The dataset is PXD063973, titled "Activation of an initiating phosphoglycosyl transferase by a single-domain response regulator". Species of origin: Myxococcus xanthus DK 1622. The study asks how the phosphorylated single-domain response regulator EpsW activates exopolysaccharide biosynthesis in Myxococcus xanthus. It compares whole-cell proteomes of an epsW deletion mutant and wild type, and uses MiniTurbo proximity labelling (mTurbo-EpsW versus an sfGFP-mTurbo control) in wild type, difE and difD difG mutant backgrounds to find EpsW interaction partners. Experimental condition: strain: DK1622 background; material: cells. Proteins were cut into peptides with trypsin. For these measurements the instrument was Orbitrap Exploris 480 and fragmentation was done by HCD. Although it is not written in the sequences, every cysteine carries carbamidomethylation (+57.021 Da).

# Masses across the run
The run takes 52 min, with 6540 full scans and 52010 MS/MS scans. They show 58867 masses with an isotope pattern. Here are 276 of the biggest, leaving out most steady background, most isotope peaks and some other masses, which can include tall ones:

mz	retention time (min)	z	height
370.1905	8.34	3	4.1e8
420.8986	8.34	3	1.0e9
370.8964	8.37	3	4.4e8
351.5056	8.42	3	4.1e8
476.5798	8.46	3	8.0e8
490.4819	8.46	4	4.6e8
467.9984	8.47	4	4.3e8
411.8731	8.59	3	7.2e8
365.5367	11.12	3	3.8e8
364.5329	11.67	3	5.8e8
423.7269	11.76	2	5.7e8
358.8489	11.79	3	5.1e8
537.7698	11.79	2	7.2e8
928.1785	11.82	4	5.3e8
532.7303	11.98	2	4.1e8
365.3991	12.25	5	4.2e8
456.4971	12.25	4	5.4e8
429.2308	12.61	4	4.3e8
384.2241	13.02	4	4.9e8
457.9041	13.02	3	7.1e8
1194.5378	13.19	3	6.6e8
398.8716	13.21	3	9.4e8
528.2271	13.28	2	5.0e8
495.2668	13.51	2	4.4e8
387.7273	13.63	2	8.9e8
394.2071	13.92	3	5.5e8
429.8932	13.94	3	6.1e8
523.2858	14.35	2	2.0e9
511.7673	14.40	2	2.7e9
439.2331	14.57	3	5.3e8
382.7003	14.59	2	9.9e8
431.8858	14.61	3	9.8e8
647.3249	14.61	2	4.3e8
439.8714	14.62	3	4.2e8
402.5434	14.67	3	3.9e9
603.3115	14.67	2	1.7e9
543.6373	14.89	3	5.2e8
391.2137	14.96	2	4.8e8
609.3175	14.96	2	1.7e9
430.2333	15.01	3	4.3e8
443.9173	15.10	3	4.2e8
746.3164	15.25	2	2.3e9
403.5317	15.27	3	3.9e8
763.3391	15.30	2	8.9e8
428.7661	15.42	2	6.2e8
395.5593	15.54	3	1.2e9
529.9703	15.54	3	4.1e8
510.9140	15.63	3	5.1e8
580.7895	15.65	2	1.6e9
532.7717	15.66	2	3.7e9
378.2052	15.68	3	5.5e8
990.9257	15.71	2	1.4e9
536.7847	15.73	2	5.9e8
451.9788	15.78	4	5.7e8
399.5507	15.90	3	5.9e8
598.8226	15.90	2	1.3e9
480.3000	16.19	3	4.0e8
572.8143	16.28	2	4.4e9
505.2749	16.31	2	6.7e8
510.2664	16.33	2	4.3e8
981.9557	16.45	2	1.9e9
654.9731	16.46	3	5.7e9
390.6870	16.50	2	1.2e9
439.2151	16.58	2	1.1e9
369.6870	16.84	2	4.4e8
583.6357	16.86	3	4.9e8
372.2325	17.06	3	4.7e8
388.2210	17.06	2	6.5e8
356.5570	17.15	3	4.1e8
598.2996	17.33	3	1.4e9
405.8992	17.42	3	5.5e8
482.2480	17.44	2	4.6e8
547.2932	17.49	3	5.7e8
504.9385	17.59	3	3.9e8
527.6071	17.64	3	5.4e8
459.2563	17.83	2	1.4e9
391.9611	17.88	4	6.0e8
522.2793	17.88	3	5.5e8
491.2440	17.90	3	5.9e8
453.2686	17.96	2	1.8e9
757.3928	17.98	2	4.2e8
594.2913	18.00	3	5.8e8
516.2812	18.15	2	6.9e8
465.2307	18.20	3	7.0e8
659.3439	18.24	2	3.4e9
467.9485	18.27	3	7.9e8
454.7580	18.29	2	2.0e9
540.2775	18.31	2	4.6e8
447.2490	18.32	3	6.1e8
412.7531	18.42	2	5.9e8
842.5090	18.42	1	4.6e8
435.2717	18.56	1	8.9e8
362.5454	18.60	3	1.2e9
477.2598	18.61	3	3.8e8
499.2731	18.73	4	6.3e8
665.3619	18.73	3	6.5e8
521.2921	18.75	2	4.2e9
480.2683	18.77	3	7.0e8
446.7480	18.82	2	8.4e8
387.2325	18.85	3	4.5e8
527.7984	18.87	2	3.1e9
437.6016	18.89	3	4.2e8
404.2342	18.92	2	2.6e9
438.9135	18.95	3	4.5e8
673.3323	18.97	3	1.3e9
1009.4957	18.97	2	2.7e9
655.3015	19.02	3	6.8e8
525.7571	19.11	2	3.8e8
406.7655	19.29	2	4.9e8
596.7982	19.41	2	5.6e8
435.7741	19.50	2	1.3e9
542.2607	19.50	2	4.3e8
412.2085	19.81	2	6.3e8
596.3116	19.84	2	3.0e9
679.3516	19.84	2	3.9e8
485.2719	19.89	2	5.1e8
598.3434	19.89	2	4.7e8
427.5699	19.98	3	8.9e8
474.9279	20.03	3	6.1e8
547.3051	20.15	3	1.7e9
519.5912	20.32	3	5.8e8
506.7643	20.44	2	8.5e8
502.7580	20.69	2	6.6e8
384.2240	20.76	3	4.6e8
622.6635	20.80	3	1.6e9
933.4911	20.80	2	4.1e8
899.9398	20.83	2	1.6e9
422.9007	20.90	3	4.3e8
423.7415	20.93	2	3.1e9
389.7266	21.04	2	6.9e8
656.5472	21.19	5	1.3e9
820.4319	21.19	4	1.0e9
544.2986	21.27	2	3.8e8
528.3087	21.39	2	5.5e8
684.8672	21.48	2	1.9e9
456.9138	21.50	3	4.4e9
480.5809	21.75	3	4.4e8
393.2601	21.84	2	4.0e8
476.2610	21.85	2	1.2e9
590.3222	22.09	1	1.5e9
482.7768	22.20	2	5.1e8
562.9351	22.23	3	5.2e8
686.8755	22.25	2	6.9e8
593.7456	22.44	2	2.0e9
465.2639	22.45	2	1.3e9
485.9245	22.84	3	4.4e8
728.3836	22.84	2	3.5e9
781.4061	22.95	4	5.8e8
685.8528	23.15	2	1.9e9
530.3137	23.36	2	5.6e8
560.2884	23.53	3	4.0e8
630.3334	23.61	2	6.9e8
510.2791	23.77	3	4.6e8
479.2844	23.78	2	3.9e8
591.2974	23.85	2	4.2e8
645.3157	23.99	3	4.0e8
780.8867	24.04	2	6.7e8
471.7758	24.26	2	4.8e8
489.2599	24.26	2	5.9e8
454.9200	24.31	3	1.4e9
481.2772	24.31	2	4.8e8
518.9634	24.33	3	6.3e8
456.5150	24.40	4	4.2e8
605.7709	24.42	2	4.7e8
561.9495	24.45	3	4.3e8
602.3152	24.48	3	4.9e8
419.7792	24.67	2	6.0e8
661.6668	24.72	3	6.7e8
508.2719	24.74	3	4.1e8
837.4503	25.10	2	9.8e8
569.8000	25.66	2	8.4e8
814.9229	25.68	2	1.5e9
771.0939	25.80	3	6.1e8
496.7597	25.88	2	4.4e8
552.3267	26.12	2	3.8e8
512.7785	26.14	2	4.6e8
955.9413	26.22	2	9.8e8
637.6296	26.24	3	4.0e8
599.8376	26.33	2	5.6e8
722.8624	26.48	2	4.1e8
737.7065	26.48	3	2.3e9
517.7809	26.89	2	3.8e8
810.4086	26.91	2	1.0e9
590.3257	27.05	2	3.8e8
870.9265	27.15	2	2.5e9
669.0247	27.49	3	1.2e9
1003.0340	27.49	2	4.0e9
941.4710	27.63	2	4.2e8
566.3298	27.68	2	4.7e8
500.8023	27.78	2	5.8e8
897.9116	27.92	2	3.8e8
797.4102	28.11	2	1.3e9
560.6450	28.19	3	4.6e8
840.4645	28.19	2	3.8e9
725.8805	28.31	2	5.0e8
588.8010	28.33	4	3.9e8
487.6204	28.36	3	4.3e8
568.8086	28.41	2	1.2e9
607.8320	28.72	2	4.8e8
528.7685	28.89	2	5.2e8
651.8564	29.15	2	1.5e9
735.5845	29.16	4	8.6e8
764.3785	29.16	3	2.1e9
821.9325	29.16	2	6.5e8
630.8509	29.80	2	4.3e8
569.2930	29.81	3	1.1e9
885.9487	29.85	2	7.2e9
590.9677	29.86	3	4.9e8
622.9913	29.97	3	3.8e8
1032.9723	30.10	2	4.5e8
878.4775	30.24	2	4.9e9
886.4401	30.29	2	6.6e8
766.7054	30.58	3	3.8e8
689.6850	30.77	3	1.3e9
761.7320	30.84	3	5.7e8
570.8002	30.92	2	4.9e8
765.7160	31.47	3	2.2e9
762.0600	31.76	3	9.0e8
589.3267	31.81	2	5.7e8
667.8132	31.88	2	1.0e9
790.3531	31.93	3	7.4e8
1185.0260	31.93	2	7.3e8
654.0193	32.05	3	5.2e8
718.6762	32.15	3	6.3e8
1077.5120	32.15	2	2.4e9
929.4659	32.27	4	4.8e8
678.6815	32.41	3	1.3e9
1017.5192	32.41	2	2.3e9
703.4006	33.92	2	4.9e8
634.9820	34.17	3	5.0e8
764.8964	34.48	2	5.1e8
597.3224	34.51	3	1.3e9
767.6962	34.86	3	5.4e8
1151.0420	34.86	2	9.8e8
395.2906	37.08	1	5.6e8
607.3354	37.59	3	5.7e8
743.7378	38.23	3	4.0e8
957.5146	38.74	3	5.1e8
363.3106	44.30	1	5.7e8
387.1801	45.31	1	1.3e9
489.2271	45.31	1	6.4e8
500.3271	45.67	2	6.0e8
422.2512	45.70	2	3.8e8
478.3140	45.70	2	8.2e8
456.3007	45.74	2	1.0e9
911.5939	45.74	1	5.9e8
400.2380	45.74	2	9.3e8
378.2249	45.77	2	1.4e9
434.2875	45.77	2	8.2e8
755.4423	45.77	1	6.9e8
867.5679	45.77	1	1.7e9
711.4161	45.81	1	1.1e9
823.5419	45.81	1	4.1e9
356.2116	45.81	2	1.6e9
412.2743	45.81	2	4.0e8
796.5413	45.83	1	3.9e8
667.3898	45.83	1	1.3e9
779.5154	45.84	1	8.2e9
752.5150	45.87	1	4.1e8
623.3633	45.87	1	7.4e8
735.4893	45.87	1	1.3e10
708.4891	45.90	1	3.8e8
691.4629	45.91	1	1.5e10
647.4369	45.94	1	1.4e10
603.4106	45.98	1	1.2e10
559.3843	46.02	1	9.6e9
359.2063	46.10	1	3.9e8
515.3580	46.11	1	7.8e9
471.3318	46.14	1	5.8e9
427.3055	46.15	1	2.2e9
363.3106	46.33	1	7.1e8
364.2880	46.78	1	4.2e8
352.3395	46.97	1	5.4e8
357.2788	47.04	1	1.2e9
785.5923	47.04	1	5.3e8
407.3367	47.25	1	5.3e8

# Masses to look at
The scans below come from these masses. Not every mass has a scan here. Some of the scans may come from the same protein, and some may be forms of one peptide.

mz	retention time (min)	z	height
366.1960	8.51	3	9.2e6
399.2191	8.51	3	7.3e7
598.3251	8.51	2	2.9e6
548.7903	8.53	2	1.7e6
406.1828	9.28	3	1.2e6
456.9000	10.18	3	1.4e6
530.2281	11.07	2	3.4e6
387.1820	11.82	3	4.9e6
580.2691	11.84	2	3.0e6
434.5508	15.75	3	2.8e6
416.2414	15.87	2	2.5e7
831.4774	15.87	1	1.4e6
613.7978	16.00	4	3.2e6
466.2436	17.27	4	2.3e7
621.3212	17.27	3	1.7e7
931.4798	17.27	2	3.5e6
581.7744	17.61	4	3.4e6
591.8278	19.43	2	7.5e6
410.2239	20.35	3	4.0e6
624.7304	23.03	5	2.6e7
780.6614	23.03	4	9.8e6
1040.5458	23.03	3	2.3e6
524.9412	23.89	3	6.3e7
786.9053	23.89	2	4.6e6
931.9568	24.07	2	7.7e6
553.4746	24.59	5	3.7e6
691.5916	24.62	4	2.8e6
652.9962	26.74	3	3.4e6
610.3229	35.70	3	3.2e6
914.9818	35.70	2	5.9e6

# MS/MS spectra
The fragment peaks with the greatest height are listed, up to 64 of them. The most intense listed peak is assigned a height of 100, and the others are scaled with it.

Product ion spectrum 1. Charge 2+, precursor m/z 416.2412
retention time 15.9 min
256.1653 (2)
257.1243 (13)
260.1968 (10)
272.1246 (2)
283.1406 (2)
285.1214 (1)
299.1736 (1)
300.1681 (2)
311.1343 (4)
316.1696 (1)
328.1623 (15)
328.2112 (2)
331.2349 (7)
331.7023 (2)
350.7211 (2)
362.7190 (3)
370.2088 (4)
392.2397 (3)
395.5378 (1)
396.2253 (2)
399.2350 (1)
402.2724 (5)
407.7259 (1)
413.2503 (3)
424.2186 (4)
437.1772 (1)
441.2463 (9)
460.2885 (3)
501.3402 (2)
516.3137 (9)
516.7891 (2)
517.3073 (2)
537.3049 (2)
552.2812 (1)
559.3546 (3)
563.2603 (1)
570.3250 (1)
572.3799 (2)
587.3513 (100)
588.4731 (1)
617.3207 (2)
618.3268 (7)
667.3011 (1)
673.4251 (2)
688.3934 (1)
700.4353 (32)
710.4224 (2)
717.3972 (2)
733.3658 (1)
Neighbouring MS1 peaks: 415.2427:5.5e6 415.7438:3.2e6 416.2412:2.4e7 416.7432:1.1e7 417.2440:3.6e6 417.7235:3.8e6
Interpretation: MIANAALK, probability 99%
Source protein: Rhs element Vgr family protein (MXAN_4800, Q1D312)
Peak annotations:
256.17 AAL internal
257.12 ANA internal
260.20 y2+
299.17 IAN internal
316.17 b3+
328.16 ANAA internal
331.23 y3+
350.72 y7++
370.21 IANA internal
402.27 y4+
407.73 prec-NH3++
516.31 y5+
570.33 y6-NH3+
587.35 y6+
700.44 y7+

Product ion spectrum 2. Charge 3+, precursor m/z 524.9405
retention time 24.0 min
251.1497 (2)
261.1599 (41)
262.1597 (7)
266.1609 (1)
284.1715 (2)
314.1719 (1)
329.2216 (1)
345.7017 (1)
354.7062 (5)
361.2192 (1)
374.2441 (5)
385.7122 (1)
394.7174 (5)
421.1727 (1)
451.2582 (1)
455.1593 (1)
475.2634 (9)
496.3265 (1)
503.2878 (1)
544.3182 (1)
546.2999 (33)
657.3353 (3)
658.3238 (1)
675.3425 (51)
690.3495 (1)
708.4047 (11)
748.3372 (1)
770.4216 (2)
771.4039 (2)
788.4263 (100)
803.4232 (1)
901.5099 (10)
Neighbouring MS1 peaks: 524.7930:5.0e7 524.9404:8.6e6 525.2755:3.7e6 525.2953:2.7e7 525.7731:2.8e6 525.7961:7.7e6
Interpretation: IYQEMTVPDIVHK, probability 90%
Source protein: Rhs element Vgr family protein (MXAN_4800, Q1D312)
Peak annotations:
266.16 y2-H2O+
284.17 y2+
345.70 y6-H2O++
354.71 y6++
496.33 y4+
708.40 y6+
748.34 b6-H2O+

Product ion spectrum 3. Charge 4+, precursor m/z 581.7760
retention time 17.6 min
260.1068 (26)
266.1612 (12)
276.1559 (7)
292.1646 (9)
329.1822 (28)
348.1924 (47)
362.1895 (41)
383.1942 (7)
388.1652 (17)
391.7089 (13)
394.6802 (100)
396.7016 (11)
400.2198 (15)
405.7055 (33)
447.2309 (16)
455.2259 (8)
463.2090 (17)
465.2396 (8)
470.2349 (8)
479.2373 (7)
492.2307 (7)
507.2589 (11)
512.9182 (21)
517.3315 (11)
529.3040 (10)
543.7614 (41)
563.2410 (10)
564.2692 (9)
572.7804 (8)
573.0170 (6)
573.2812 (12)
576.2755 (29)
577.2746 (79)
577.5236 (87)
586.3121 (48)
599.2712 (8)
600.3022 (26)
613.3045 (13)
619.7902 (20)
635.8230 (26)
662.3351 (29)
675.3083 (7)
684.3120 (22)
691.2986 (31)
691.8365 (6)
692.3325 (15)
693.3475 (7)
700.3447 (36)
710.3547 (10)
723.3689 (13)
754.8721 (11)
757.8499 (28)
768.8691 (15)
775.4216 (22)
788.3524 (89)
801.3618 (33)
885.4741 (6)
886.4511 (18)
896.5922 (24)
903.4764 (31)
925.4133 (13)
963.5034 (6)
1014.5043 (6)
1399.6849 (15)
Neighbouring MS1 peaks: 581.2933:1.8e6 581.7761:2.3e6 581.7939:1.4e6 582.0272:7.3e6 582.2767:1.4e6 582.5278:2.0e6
Interpretation: RICVGHSFELAEHPDESANR, probability 99%
Source protein: Rhs element Vgr family protein (MXAN_4800, Q1D312)
Peak annotations:
260.11 CV internal
362.19 b6++
394.68 y7++
396.70 b7-H2O++
405.71 b7++
447.23 y4+
463.21 y8++
470.23 b8-H2O++
479.24 b8++
512.92 b13+++
543.76 b9++
576.28 y5+
577.27 prec-H2O++++
577.52 prec-NH3++++
586.31 b5+
599.27 y16+++
600.30 b10++
619.79 y11++
635.82 b11++
675.31 y12-H2O++
684.31 y12++
691.30 y6+
691.84 b12-NH3++
700.34 b12++
723.37 b6+
757.85 y13++
768.87 b13++
788.35 y7+
801.36 y14++
925.41 y8+
1399.68 b12+

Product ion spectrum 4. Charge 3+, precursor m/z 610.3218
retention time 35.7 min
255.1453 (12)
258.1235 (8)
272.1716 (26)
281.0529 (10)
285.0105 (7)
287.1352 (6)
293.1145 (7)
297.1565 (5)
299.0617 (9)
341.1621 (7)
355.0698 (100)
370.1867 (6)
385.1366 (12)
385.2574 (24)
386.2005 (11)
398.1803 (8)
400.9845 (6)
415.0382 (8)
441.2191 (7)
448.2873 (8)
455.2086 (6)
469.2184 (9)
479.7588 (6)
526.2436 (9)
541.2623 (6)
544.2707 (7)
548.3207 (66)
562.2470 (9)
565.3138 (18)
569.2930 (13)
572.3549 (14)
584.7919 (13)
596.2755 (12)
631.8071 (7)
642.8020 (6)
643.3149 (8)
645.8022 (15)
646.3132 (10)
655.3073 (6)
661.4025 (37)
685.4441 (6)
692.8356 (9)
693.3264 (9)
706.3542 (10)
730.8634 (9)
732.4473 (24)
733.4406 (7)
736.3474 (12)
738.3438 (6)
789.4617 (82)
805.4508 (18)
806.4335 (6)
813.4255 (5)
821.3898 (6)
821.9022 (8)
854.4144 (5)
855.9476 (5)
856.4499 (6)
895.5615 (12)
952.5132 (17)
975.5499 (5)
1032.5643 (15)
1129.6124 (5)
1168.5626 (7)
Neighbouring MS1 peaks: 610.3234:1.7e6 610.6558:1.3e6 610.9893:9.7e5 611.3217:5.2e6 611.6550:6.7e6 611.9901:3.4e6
Interpretation: VSQAWAGPGWGALYLPR, probability 99%
Source protein: Rhs element Vgr family protein (MXAN_4800, Q1D312)
Peak annotations:
255.15 y2-NH3+
258.12 AW internal
272.17 y2+
287.14 SQA internal
297.16 b3-H2O+
341.16 PGW internal
385.26 y3+
386.20 b4+
398.18 GPGW internal
469.22 PGWGA internal
479.76 y8-NH3++
548.32 y4+
565.31 y10++
643.31 b6+
661.40 y5+
732.45 y6+
789.46 y7+
813.43 y15-NH3++
854.41 b9+
856.45 y16-H2O++
975.55 y8+
1032.56 y9+
1129.61 y10+
1168.56 b12+

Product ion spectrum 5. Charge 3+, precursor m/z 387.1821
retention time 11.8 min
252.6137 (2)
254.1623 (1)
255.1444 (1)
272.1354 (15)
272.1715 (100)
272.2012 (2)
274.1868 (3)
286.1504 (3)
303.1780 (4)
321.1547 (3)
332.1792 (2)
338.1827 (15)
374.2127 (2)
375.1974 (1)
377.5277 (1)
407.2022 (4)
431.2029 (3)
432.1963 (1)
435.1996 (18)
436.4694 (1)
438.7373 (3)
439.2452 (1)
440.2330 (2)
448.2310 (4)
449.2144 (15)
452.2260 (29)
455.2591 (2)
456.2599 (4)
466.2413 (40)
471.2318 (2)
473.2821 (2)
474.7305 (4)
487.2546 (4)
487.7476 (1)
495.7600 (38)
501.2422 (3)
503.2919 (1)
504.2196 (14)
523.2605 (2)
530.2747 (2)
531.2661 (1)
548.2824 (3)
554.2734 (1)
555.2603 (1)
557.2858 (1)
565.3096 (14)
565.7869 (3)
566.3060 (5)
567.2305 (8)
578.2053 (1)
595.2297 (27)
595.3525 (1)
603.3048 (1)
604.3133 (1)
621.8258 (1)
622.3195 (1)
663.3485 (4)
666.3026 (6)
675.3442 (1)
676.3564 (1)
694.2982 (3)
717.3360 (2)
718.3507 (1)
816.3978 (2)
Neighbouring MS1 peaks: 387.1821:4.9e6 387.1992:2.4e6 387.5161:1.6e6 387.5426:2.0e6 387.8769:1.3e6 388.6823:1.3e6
Interpretation: RDYCVQYR, probability 99%
Source protein: Rhs element Vgr family protein (MXAN_4800, Q1D312)
Peak annotations:
272.14 b2+
321.15 y2-NH3+
338.18 y2+
407.20 a3+
435.20 b3+
448.23 y3-H2O+
449.21 y3-NH3+
466.24 y3+
548.28 y4-NH3+
565.31 y4+
567.23 a4+
578.21 b4-NH3+
595.23 b4+
666.30 a5+
694.30 b5+

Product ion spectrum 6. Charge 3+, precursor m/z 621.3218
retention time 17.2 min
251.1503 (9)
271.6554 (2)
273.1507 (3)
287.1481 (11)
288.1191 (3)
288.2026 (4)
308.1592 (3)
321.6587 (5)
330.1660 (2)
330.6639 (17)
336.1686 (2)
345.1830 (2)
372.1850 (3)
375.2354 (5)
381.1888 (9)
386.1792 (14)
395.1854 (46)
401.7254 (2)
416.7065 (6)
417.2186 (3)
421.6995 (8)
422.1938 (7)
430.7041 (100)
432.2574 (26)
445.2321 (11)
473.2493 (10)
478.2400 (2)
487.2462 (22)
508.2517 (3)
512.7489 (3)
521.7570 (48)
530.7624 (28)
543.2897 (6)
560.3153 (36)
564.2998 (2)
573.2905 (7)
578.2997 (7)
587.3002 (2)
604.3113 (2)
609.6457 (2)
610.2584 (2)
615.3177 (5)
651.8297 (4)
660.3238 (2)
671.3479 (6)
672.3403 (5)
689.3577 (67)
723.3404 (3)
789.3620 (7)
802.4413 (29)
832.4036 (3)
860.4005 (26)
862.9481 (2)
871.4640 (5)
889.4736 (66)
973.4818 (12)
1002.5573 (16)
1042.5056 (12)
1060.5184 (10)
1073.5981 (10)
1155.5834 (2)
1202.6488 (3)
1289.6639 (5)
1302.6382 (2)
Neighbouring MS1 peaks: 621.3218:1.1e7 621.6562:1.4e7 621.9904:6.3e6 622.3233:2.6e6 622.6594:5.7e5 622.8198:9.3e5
Interpretation: HLGHQSEALSIEQGSLR, probability 99%
Source protein: Rhs element Vgr family protein (MXAN_4800, Q1D312)
Peak annotations:
251.15 b2+
271.66 y5-H2O++
287.15 b5++
288.12 SEA internal
288.20 y2+
321.66 b6-H2O++
330.17 SIE internal
330.66 b6++
345.18 y6++
375.24 y3+
386.18 b7-H2O++
395.19 b7++
401.73 y7++
421.70 b8-H2O++
422.19 b8-NH3++
430.70 b8++
432.26 y4+
445.23 b4+
478.24 b9-H2O++
487.25 b9++
521.76 b10-H2O++
530.76 b10++
543.29 y5-NH3+
560.32 y5+
573.29 b5+
578.30 b11-H2O++
587.30 b11++
615.32 prec-H2O+++
651.83 b12++
660.32 b6+
671.35 y6-H2O+
689.36 y6+
789.36 b7+
802.44 y7+
832.40 a8+
860.40 b8+
862.95 y16++
871.46 y8-H2O+
889.47 y8+
973.48 b9+
1002.56 y9+
1042.51 b10-H2O+
1060.52 b10+
1073.60 y10+
1155.58 b11-H2O+
1289.66 y12+
1302.64 b12+

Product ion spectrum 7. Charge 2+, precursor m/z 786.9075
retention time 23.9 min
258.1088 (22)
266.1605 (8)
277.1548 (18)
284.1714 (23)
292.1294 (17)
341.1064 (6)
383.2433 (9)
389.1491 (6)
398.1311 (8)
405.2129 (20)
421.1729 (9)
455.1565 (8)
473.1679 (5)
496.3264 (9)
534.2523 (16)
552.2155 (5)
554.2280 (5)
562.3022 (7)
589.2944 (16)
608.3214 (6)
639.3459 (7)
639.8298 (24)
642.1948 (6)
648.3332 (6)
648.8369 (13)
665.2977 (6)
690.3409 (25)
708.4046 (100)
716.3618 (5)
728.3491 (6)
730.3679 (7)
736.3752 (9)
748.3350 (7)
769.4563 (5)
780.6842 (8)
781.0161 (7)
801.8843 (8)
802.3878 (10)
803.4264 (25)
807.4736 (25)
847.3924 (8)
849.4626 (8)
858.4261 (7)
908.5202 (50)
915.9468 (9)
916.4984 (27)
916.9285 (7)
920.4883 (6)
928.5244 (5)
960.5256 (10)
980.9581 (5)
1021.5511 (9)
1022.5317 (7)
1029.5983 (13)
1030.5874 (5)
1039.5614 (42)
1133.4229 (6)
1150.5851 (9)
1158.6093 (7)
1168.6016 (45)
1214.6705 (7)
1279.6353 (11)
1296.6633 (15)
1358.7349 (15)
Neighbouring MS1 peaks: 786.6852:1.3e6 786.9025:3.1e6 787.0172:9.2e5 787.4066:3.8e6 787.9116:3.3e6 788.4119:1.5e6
The same neutral mass as scan 2, in a different charge state and at about the same time. Recurring here: that scan's y2+, y4+ and y6+.
Interpretation: IYQEMTVPDIVHK, probability 99%
Source protein: Rhs element Vgr family protein (MXAN_4800, Q1D312)
Peak annotations:
258.11 QE internal
266.16 y2-H2O+
277.15 b2+
284.17 y2+
292.13 YQ internal
383.24 y3+
389.15 QEM internal
405.21 b3+
421.17 YQE internal
496.33 y4+
534.25 b4+
552.22 YQEM internal
562.30 PDIVH internal
639.83 y11-H2O++
648.84 y11++
665.30 b5+
708.40 y6+
730.37 y12++
748.34 b6-H2O+
807.47 y7+
908.52 y8+
1021.55 y9-H2O+
1022.53 y9-NH3+
1039.56 y9+
1150.59 y10-H2O+
1168.60 y10+
1279.64 y11-NH3+
1296.66 y11+
Probable co-eluting peptide: TLGSGQLLITGQAEGK (2+), giving y6+ 589.29, y7+ 690.34, y8+ 803.43, y10+ 1029.60, y12+ 1214.67, y14+ 1358.73

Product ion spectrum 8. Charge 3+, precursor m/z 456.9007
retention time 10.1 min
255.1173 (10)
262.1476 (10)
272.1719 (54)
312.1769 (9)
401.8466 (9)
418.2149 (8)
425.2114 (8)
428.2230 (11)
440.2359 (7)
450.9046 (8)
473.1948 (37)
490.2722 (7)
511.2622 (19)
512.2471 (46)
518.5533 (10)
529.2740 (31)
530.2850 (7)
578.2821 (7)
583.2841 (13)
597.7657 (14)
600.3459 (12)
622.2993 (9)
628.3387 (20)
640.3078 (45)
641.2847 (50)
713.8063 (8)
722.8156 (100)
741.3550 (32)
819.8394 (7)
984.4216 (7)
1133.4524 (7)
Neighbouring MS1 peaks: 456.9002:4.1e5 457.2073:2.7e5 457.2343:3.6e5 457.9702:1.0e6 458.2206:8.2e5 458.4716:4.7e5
Interpretation: ARAETVTGASYSR, probability 99%
Source protein: Rhs element Vgr family protein (MXAN_4800, Q1D312)
Peak annotations:
262.15 y2+
425.21 y3+
428.22 b4+
450.90 prec-H2O+++
511.26 b5-H2O+
512.25 y4+
529.27 b5+
583.28 y5+
600.35 a6+
622.30 y6-H2O+
628.34 b6+
640.31 y6+
741.36 y7+

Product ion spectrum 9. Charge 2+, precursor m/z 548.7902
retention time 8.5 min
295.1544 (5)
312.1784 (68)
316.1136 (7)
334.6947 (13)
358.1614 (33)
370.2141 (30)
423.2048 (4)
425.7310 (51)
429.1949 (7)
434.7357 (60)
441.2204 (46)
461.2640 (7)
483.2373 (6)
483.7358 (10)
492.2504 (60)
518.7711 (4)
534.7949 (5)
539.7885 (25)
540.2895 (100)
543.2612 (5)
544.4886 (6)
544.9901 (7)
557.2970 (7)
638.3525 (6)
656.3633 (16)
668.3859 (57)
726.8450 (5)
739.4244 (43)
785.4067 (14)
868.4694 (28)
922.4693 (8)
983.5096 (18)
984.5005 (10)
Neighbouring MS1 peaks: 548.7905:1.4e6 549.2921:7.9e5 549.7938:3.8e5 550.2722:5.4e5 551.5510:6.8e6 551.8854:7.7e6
Interpretation: LDEAKVEHR, probability 99%
Source protein: Rhs element Vgr family protein (MXAN_4800, Q1D312)
Peak annotations:
295.15 y2-NH3+
312.18 y2+
316.11 DEA internal
334.69 y5++
358.16 b3+
370.21 y6++
423.20 y3-H2O+
425.73 y7-H2O++
429.19 b4+
434.74 y7++
441.22 y3+
483.24 y8-H2O++
483.74 y8-NH3++
492.25 y8++
539.79 prec-H2O++
540.29 y4+
557.30 b5+
638.35 b6-H2O+
656.36 b6+
668.39 y5+
739.42 y6+
785.41 b7+
868.47 y7+
922.47 b8+

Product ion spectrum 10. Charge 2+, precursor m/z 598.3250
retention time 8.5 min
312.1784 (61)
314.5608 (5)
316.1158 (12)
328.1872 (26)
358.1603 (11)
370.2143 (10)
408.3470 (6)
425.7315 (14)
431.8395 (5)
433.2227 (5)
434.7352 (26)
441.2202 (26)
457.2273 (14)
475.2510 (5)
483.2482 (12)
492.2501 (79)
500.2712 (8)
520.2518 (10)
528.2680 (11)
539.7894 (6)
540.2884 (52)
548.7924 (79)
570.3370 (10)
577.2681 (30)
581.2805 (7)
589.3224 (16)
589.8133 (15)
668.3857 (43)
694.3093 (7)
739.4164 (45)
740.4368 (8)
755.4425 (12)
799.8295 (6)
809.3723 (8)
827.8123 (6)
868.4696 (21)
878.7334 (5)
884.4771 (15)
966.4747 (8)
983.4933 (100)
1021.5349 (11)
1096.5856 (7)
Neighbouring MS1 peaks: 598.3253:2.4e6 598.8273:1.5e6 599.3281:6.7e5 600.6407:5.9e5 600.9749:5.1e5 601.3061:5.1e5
Relative to scan 9, this peptide measures about 99.07 Da heavier. The two peak together, so the shorter may have broken off the longer in the ion source. Recurring here: that scan's y3+, y4+, y5+, y6+, y6++, y7+, y7++ and y8++. Shifted by that mass: scan 9's b3+ to 457.23 (b4+ here), b4+ to 528.27 (b5+ here), b6+ to 755.44 (b7+ here), b7+ to 884.48 (b8+ here), b8+ to 1021.53 (b9+ here).
Interpretation: VLDEAKVEHR, probability 99%
Source protein: Rhs element Vgr family protein (MXAN_4800, Q1D312)
Peak annotations:
312.18 y2+
316.12 DEA internal
328.19 b3+
358.16 LDE internal
370.21 y6++
425.73 y7-H2O++
434.74 y7++
441.22 y3+
457.23 b4+
483.25 y8-H2O++
492.25 y8++
500.27 a5+
528.27 b5+
539.79 y9-H2O++
540.29 y4+
548.79 y9++
589.32 prec-H2O++
589.81 prec-NH3++
668.39 y5+
739.42 y6+
755.44 b7+
868.47 y7+
884.48 b8+
966.47 y8-NH3+
983.49 y8+
1021.53 b9+
1096.59 y9+

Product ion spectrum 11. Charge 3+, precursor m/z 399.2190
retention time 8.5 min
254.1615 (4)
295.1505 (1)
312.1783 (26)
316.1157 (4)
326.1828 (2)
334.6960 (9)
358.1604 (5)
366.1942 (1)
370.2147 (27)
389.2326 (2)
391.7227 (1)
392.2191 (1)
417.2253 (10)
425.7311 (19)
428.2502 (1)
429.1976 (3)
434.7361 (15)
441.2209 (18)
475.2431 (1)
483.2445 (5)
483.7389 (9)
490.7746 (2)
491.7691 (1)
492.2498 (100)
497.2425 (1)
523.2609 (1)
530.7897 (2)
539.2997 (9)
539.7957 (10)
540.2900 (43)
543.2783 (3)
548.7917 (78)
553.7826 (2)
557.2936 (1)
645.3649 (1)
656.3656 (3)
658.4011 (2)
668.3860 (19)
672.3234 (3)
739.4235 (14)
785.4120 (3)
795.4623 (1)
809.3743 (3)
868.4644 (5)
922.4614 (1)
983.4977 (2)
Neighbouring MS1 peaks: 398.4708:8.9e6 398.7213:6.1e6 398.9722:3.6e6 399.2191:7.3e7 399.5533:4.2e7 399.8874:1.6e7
Same neutral mass as scan 10, at another charge and at about the same time. Recurring here: scan 10's y5+, y6+, y6++, y7+, y7++, y8+, y8++ and y9++.
Interpretation: VLDEAKVEHR, probability 99%
Source protein: Rhs element Vgr family protein (MXAN_4800, Q1D312)
Peak annotations:
295.15 y2-NH3+
312.18 y2+
316.12 DEA internal
326.18 y5-NH3++
334.70 y5++
358.16 LDE internal
366.19 y9+++
370.21 y6++
425.73 y7-H2O++
428.25 EAKV internal
429.20 LDEA internal
434.74 y7++
441.22 y3+
483.24 y8-H2O++
483.74 y8-NH3++
492.25 y8++
523.26 y4-NH3+
540.29 y4+
548.79 y9++
656.37 b6+
668.39 y5+
739.42 y6+
868.46 y7+
983.50 y8+

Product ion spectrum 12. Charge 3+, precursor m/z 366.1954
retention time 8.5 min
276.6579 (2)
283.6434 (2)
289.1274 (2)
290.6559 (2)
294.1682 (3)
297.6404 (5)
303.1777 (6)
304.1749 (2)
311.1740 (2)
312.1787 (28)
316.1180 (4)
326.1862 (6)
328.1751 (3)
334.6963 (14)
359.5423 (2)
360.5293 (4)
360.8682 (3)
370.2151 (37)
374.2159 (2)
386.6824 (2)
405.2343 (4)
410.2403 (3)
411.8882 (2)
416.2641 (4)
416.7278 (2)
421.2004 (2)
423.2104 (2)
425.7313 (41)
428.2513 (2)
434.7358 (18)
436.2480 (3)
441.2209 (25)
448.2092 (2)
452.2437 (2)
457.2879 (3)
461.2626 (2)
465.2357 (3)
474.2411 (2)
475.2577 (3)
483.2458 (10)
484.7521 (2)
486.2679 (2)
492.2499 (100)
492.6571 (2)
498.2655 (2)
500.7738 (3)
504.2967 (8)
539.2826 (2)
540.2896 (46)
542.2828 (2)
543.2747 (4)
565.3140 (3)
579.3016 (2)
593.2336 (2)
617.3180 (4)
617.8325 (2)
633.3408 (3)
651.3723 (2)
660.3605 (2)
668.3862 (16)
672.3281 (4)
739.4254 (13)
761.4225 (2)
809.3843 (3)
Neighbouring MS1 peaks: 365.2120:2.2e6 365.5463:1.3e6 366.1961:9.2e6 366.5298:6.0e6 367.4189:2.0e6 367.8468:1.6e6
Same neutral mass as scan 9, at another charge and at about the same time. Shared peaks include that scan's y3+, y4+, y5+, y5++, y6+, y6++, y7++ and y8++.
Interpretation: LDEAKVEHR, probability 99%
Source protein: Rhs element Vgr family protein (MXAN_4800, Q1D312)
Peak annotations:
294.17 y2-H2O+
312.18 y2+
326.19 y5-NH3++
334.70 y5++
370.22 y6++
423.21 y3-H2O+
425.73 y7-H2O++
428.25 EAKV internal
434.74 y7++
441.22 y3+
483.25 y8-H2O++
492.25 y8++
539.28 b5-H2O+
540.29 y4+
668.39 y5+
739.43 y6+

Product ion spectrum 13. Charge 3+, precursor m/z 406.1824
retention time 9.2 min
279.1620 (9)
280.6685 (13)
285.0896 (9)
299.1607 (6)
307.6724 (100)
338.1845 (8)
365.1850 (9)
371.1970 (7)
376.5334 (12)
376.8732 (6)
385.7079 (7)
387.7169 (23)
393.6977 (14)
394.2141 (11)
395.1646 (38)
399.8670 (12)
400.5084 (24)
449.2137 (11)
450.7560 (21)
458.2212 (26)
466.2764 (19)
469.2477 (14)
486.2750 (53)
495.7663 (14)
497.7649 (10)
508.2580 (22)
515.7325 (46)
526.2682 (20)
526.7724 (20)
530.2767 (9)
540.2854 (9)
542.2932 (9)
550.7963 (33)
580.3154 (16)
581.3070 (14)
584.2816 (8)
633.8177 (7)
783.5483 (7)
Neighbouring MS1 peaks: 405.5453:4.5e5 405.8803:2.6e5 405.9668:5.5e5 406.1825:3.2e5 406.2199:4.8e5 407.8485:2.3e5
Interpretation: WDEGN[Deamidated]GPERR, probability 99%
Source protein: Rhs element Vgr family protein (MXAN_4800, Q1D312)
Peak annotations:
279.16 y4++
299.16 y5-NH3++
307.67 y5++
365.19 y6++
393.70 y7++
400.51 prec-NH3+++
449.21 y8-H2O++
458.22 y8++
515.73 y9++
540.29 y4-NH3+

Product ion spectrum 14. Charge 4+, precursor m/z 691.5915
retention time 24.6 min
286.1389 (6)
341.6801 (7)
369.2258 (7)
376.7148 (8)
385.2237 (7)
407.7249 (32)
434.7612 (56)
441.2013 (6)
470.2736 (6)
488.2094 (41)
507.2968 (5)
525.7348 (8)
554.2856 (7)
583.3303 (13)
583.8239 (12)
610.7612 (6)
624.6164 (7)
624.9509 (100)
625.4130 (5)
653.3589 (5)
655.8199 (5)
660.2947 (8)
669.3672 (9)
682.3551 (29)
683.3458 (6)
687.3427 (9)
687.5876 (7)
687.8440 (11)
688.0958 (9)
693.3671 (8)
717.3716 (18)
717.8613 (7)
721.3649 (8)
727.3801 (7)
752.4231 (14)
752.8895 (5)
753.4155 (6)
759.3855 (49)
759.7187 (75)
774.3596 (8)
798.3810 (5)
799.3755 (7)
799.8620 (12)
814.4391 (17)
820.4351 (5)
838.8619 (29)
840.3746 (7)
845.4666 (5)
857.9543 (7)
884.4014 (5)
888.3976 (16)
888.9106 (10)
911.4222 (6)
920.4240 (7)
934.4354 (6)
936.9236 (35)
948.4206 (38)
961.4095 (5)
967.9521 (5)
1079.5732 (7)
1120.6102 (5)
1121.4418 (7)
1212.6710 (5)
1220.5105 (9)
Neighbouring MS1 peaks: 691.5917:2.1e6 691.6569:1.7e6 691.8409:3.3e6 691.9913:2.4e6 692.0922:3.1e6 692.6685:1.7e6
Interpretation: SREDYRNEFLCQPAEVPFRPPR, probability 90%
Source protein: Rhs element Vgr family protein (MXAN_4800, Q1D312)
Peak annotations:
369.23 y3+
376.71 y6-NH3++
385.22 y6++
434.76 y7++
488.21 b4+
525.73 b8++
583.33 y10++
655.82 b10++
687.34 prec-NH3++++
687.59 prec-NH3++++ 13C
687.84 prec-NH3++++ 13C2
688.10 prec-NH3++++ 13C3
727.38 y12++
752.42 y6-NH3+
759.39 y18+++
759.72 y18+++ 13C
799.86 b12++
948.42 b15++

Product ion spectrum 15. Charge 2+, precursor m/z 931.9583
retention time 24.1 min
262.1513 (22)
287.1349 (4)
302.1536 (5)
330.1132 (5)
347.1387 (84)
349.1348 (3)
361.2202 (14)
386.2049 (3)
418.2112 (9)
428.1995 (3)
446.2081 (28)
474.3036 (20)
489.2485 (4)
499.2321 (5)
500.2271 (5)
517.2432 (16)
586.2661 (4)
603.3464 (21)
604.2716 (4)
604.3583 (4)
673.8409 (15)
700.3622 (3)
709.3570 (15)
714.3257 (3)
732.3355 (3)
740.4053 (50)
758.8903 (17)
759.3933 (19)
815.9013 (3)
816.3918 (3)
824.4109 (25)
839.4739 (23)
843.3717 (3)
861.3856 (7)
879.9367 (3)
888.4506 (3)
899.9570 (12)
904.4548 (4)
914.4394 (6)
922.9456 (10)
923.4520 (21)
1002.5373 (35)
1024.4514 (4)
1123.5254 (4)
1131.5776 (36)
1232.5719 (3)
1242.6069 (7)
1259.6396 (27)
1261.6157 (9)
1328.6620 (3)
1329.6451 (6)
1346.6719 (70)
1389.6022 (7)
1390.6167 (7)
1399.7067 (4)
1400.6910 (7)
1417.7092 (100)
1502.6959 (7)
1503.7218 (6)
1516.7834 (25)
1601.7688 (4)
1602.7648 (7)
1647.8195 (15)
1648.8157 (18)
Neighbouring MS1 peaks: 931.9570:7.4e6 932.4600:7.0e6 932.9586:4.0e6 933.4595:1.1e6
Interpretation: SQMVASQEYVHELVSR, probability 99%
Source protein: Rhs element Vgr family protein (MXAN_4800, Q1D312)
Peak annotations:
262.15 y2+
287.13 ASQ internal
302.15 MVA internal
330.11 b3-NH3+
347.14 b3+
361.22 y3+
386.20 VASQ internal
418.21 a4+
428.20 b4-H2O+
446.21 b4+
474.30 y4+
489.25 a5+
499.23 b5-H2O+
517.24 b5+
586.27 b6-H2O+
603.35 y5+
604.27 b6+
673.84 y11++
709.36 y12++
714.33 b7-H2O+
732.34 b7+
740.41 y6+
758.89 y13++
759.39 y13++ 13C
815.90 y14-NH3++
824.41 y14++
839.47 y7+
843.37 b8-H2O+
861.39 b8+
879.94 y15-NH3++
888.45 y15++
922.95 prec-H2O++
923.45 prec-NH3++
1002.54 y8+
1024.45 b9+
1131.58 y9+
1242.61 y10-NH3+
1259.64 y10+
1328.66 y11-H2O+
1329.65 y11-NH3+
1346.67 y11+
1389.60 b12+
1390.62 b12+ 13C
1399.71 y12-H2O+
1400.69 y12-NH3+
1417.71 y12+
1502.70 b13+
1516.78 y13+
1601.77 b14+
1602.76 b14+ 13C
1647.82 y14+
1648.82 y14+ 13C

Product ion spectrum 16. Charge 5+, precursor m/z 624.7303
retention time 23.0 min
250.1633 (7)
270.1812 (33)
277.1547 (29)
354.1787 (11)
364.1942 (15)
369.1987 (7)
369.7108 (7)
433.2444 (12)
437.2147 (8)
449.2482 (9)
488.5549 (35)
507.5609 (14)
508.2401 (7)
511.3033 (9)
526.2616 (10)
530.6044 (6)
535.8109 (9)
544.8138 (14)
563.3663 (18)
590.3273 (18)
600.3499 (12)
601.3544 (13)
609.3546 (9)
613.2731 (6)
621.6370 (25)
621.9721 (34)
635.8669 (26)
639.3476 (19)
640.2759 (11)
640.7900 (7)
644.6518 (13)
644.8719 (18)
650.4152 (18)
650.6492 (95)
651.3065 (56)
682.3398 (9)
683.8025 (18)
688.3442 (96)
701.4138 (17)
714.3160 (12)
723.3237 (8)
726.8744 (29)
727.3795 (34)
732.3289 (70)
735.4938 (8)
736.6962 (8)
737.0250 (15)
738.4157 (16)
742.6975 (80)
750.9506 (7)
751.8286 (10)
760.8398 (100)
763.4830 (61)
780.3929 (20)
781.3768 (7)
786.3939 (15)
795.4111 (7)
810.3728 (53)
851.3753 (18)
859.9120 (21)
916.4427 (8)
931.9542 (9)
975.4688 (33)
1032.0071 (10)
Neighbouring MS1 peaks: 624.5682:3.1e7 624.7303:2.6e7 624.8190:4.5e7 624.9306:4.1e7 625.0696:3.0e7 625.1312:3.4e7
Interpretation: VTPRPVIPGAQTAIVVGPSGEEIHTDEHGR, probability 90%
Source protein: Rhs element Vgr family protein (MXAN_4800, Q1D312)
Peak annotations:
270.18 a3+
354.18 PGAQ internal
369.20 y3+
488.55 y13+++
507.56 y14+++
526.26 PGAQTA internal
563.37 PRPVI internal
600.35 b12-H2O++
609.35 b12++
613.27 y5+
635.87 b13-H2O++
644.87 b13++
683.80 y12++
701.41 b14++
714.32 y6+
723.32 y13-H2O++
732.33 y13++
750.95 b15++
751.83 y14-H2O++
760.84 y14++
763.48 b7+
786.39 y23+++
810.37 y15++
851.38 y7+
859.91 y16++
916.44 y17++

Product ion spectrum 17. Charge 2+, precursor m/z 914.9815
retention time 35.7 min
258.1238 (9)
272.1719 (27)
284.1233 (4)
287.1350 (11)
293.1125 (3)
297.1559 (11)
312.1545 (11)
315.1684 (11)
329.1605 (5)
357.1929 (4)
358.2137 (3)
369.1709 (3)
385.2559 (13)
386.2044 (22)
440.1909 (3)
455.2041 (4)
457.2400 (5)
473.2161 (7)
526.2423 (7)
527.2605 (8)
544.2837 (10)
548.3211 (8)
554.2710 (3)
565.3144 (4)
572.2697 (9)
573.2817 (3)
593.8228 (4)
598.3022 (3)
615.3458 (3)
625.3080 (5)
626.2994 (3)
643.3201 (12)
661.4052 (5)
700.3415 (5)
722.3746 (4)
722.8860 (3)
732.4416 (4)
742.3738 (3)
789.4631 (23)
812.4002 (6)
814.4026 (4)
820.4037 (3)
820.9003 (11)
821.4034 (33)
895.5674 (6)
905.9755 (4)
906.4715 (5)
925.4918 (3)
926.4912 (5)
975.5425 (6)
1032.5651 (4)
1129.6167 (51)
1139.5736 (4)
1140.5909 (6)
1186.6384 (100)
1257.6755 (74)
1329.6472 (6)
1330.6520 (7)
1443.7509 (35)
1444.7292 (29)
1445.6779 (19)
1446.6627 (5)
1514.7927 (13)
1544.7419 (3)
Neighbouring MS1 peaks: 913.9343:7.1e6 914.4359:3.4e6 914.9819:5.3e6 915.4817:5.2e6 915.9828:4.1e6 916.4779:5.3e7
The same neutral mass as scan 4, at another charge and at about the same time. Recurring here: scan 4's y4+, y5+, y6+, y7+, y8+, y9+, y10+ and y10++.
Interpretation: VSQAWAGPGWGALYLPR, probability 99%
Source protein: Rhs element Vgr family protein (MXAN_4800, Q1D312)
Peak annotations:
258.12 AW internal
272.17 y2+
287.14 SQA internal
297.16 b3-H2O+
315.17 b3+
329.16 AWA internal
385.26 y3+
386.20 b4+
473.22 SQAW internal
548.32 y4+
554.27 b5-H2O+
565.31 y10++
593.82 y11++
625.31 b6-H2O+
626.30 b6-NH3+
643.32 b6+
661.41 y5+
700.34 b7+
722.37 y13++
732.44 y6+
789.46 y7+
905.98 prec-H2O++
906.47 prec-NH3++
975.54 y8+
1032.57 y9+
1129.62 y10+
1186.64 y11+
1257.68 y12+
1443.75 y13+
1514.79 y14+

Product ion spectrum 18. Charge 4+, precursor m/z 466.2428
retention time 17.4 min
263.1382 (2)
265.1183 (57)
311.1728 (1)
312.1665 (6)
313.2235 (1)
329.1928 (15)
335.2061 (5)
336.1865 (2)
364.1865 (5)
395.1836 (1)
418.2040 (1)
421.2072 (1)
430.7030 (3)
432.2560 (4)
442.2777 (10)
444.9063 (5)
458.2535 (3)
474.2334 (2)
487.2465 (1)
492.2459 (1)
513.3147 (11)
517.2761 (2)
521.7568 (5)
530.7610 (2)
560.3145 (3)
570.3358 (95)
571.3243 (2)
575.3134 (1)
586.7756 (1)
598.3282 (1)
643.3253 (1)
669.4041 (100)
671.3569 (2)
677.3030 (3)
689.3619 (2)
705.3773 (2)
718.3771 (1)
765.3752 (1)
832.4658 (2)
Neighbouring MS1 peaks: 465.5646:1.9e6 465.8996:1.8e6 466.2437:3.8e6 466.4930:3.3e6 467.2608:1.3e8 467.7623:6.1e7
Same neutral mass as scan 6, at another charge and at about the same time. Recurring here: that scan's b7++, b8++, b9++, b10++, y4+, y5+ and y6+.
Interpretation: HLGHQSEALSIEQGSLR, probability 90%
Source protein: Rhs element Vgr family protein (MXAN_4800, Q1D312)
Peak annotations:
395.18 b7++
430.70 b8++
432.26 y4+
487.25 b9++
521.76 b10-H2O++
530.76 b10++
560.31 y5+
689.36 y6+

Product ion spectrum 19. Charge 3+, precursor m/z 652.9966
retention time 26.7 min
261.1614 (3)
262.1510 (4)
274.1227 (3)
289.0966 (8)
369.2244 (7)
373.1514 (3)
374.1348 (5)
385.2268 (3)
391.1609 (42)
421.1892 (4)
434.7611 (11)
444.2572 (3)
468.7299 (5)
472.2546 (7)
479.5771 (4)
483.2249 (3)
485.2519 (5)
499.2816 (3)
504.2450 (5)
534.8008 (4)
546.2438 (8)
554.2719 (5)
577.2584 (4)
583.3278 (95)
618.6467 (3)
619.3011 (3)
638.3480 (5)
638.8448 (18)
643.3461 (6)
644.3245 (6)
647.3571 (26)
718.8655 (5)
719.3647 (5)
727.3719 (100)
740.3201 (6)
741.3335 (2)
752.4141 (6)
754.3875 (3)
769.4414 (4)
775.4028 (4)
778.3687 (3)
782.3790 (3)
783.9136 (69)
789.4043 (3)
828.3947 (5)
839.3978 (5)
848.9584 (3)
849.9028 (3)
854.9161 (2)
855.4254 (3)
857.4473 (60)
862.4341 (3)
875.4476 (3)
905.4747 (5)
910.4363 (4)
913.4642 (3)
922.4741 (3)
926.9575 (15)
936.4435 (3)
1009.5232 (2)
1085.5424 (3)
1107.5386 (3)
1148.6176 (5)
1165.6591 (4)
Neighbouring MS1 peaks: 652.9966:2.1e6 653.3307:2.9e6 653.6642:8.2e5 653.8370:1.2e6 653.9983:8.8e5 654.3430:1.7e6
Relative to scan 14, the neutral mass is about 806.37 Da lighter. Recurring here: scan 14's y3+, y6++, y7++, y10++ and y12++.
Interpretation: NEFLCQPAEVPFRPPR, probability 99%
Source protein: Rhs element Vgr family protein (MXAN_4800, Q1D312)
Peak annotations:
261.16 FL internal
274.12 LC internal
289.10 CQ internal
369.22 y3+
373.15 b3-H2O+
374.13 b3-NH3+
385.23 y6++
391.16 b3+
421.19 FLC internal
434.76 y7++
499.28 y8++
504.25 b4+
534.80 y9++
583.33 y10++
638.35 y11-H2O++
638.84 y11-NH3++
647.36 y11++
718.87 y12-NH3++
719.36 y12-NH3++ 13C
727.37 y12++
752.41 y6-NH3+
769.44 y6+
775.40 y13-NH3++
783.91 y13++
857.45 y14++
913.46 y15-NH3++
1148.62 y10-NH3+

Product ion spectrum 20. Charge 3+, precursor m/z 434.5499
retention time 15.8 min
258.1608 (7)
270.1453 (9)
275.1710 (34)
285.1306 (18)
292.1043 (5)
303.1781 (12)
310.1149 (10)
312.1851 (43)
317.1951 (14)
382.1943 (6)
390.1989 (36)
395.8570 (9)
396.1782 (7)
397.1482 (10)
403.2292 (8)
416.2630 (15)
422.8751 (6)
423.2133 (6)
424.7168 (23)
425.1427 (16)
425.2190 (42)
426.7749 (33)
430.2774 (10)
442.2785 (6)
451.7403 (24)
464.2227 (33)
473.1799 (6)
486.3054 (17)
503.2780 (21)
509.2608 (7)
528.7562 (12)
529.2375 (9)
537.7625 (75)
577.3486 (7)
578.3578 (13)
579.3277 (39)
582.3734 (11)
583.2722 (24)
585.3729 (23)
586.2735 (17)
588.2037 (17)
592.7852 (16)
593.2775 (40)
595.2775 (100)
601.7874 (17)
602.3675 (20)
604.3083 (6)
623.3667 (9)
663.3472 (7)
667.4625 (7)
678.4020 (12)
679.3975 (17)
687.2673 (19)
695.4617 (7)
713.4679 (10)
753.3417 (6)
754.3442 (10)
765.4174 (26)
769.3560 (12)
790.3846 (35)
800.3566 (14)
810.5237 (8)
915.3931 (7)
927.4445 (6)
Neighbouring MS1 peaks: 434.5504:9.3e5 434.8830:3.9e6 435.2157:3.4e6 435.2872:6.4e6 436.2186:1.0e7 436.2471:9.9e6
Interpretation: VQFHWDREGK, probability 98%
Source protein: Rhs element Vgr family protein (MXAN_4800, Q1D312)
Peak annotations:
464.22 y7++
528.76 y8-H2O++
529.24 y8-NH3++
537.76 y8++
592.79 y9-H2O++
593.28 y9-NH3++
595.28 HWDR internal
601.79 y9++
604.31 y5+
790.38 y6+
927.44 y7+

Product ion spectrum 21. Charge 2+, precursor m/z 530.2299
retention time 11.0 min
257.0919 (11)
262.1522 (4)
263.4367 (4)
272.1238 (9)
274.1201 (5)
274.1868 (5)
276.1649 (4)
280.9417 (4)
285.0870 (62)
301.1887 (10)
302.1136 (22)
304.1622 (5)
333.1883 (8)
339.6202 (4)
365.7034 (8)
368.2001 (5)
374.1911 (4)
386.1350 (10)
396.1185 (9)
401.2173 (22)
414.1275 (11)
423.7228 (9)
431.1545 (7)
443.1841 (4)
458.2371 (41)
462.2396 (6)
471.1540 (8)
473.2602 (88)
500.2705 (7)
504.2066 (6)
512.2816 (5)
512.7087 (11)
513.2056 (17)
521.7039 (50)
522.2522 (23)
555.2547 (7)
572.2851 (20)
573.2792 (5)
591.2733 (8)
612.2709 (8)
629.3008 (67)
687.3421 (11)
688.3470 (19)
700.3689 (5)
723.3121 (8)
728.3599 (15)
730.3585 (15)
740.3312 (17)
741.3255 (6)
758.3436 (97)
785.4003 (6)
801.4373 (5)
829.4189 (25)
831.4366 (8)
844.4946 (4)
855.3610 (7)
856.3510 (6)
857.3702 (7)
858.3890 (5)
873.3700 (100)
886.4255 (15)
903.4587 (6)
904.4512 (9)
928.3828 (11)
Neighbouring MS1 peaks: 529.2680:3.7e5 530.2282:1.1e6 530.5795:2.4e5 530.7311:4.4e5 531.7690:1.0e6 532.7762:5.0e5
Interpretation: WDEGNGPER, probability 99%
Source protein: Rhs element Vgr family protein (MXAN_4800, Q1D312)
Peak annotations:
274.12 a2+
302.11 b2+
304.16 y2+
401.22 y3+
431.15 b3+
458.24 y4+
555.25 y5-NH3+
572.29 y5+
612.27 y6-NH3+
629.30 y6+
740.33 y7-H2O+
758.34 y7+
855.36 y8-H2O+
856.35 y8-NH3+
873.37 y8+

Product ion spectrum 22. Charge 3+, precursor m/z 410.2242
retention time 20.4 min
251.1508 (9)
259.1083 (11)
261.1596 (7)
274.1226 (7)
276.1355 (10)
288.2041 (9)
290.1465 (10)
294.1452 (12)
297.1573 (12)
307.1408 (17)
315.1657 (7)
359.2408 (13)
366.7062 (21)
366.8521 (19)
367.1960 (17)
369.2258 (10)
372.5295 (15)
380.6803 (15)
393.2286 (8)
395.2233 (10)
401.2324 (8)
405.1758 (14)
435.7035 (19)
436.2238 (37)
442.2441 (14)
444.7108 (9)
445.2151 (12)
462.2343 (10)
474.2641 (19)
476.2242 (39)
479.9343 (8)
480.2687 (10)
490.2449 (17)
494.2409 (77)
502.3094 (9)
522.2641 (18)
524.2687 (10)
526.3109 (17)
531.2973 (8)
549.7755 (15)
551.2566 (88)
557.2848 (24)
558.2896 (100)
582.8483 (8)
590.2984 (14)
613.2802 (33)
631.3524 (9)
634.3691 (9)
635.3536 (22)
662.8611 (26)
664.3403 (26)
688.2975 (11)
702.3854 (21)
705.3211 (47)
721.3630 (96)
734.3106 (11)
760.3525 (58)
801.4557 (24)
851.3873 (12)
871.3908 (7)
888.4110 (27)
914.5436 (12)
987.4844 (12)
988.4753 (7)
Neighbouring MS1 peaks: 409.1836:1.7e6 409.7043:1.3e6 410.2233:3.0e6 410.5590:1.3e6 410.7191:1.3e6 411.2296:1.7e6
Interpretation: IKVQFHWDR, probability 99%
Source protein: Rhs element Vgr family protein (MXAN_4800, Q1D312)
Peak annotations:
290.15 y2+
307.14 y4++
372.53 y8+++
380.68 y5++
435.70 y6-H2O++
444.71 y6++
476.22 y3+
494.24 y7++
549.78 y8-NH3++
558.29 y8++
613.28 y4+
760.35 y5+
871.39 y6-NH3+
888.41 y6+
987.48 y7+
Probable co-eluting peptide: TTLCLHIVAEAQKR (4+), giving y4+ 502.31, y5+ 631.35, y6+ 702.39, y7+ 801.46, y8+ 914.54

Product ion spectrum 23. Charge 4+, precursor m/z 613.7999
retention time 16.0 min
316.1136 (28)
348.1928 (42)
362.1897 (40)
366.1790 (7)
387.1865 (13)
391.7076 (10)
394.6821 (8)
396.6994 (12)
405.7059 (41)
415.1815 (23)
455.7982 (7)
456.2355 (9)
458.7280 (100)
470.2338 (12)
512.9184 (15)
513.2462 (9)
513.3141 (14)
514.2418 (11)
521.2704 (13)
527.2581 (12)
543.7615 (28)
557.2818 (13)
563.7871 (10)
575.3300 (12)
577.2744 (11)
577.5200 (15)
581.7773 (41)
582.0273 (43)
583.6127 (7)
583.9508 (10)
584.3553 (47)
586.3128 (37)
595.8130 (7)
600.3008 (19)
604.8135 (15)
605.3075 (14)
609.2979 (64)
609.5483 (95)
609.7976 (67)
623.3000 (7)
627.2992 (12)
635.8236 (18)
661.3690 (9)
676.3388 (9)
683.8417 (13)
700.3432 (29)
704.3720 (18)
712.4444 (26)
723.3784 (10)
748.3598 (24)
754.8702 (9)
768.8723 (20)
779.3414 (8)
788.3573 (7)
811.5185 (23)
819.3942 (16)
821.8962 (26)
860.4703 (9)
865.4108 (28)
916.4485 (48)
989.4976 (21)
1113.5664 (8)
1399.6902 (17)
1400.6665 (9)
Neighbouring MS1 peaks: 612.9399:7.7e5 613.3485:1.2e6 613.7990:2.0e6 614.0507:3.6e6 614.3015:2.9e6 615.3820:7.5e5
Against scan 3, the neutral mass is about 128.10 Da heavier. The peaks in common include scan 3's b7++, b9++, b10++, b11++, b12+, b12++, b13++ and b13+++. Moved by the same mass, divided by the ion's charge: that scan's y4+ to 575.33 (y5+ here), y5+ to 704.37 (y6+ here), y6+ to 819.39 (y7+ here), y7+ to 916.45 (y8+ here), y7++ to 458.73 (y8++ here).
Interpretation: RICVGHSFELAEHPDESANRK, probability 99%
Source protein: Rhs element Vgr family protein (MXAN_4800, Q1D312)
Peak annotations:
362.19 b6++
396.70 b7-H2O++
405.71 b7++
458.73 y8++
470.23 b8-H2O++
512.92 b13+++
527.26 y9++
543.76 b9++
575.33 y5+
577.27 y15+++
583.61 b15+++
583.95 b15+++ 13C
586.31 b5+
600.30 b10++
609.30 prec-H2O++++
609.55 prec-NH3++++
609.80 prec-NH3++++ 13C
627.30 y11++
635.82 b11++
683.84 y12++
700.34 b12++
704.37 y6+
723.38 b6+
748.36 y13++
768.87 b13++
819.39 y7+
821.90 y14++
865.41 y15++
916.45 y8+
1399.69 b12+

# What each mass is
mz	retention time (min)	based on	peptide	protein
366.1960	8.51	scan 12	LDEAKVEHR	Rhs element Vgr family protein (Q1D312)
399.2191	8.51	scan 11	VLDEAKVEHR	Rhs element Vgr family protein (Q1D312)
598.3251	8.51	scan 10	VLDEAKVEHR	Rhs element Vgr family protein (Q1D312)
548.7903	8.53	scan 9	LDEAKVEHR	Rhs element Vgr family protein (Q1D312)
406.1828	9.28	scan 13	WDEGN[Deamidated]GPERR	Rhs element Vgr family protein (Q1D312)
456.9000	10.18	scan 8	ARAETVTGASYSR	Rhs element Vgr family protein (Q1D312)
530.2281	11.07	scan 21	WDEGNGPER	Rhs element Vgr family protein (Q1D312)
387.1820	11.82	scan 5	RDYCVQYR	Rhs element Vgr family protein (Q1D312)
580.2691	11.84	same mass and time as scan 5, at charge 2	RDYCVQYR	Rhs element Vgr family protein (Q1D312)
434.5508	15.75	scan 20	VQFHWDREGK	Rhs element Vgr family protein (Q1D312)
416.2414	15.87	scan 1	MIANAALK	Rhs element Vgr family protein (Q1D312)
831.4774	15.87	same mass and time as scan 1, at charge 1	MIANAALK	Rhs element Vgr family protein (Q1D312)
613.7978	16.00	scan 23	RICVGHSFELAEHPDESANRK	Rhs element Vgr family protein (Q1D312)
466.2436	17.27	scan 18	HLGHQSEALSIEQGSLR	Rhs element Vgr family protein (Q1D312)
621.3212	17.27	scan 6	HLGHQSEALSIEQGSLR	Rhs element Vgr family protein (Q1D312)
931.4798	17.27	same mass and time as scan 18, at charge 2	HLGHQSEALSIEQGSLR	Rhs element Vgr family protein (Q1D312)
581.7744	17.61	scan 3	RICVGHSFELAEHPDESANR	Rhs element Vgr family protein (Q1D312)
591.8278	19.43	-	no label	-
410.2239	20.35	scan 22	IKVQFHWDR	Rhs element Vgr family protein (Q1D312)
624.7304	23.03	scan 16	VTPRPVIPGAQTAIVVGPSGEEIHTDEHGR	Rhs element Vgr family protein (Q1D312)
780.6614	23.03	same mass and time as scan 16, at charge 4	VTPRPVIPGAQTAIVVGPSGEEIHTDEHGR	Rhs element Vgr family protein (Q1D312)
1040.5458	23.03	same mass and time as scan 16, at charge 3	VTPRPVIPGAQTAIVVGPSGEEIHTDEHGR	Rhs element Vgr family protein (Q1D312)
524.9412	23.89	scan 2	IYQEMTVPDIVHK	Rhs element Vgr family protein (Q1D312)
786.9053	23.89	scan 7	IYQEMTVPDIVHK	Rhs element Vgr family protein (Q1D312)
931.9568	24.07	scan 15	SQMVASQEYVHELVSR	Rhs element Vgr family protein (Q1D312)
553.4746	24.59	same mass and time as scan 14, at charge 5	SREDYRNEFLCQPAEVPFRPPR	Rhs element Vgr family protein (Q1D312)
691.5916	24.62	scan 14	SREDYRNEFLCQPAEVPFRPPR	Rhs element Vgr family protein (Q1D312)
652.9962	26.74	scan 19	NEFLCQPAEVPFRPPR	Rhs element Vgr family protein (Q1D312)
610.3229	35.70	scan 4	VSQAWAGPGWGALYLPR	Rhs element Vgr family protein (Q1D312)
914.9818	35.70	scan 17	VSQAWAGPGWGALYLPR	Rhs element Vgr family protein (Q1D312)

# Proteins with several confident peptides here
- Scans 1, 2, 3, 4, 5, 6, 7, 8, 9, 10, 11, 12, 13, 14, 15, 16, 17, 18, 19, 20, 21, 22 and 23: 18 peptides of Rhs element Vgr family protein (MXAN_4800, Q1D312). These scans cover residues 1-8, 89-98, 119-141, 151-158, 211-226, 289-322, 330-410 and 421-437 of its 754 residues.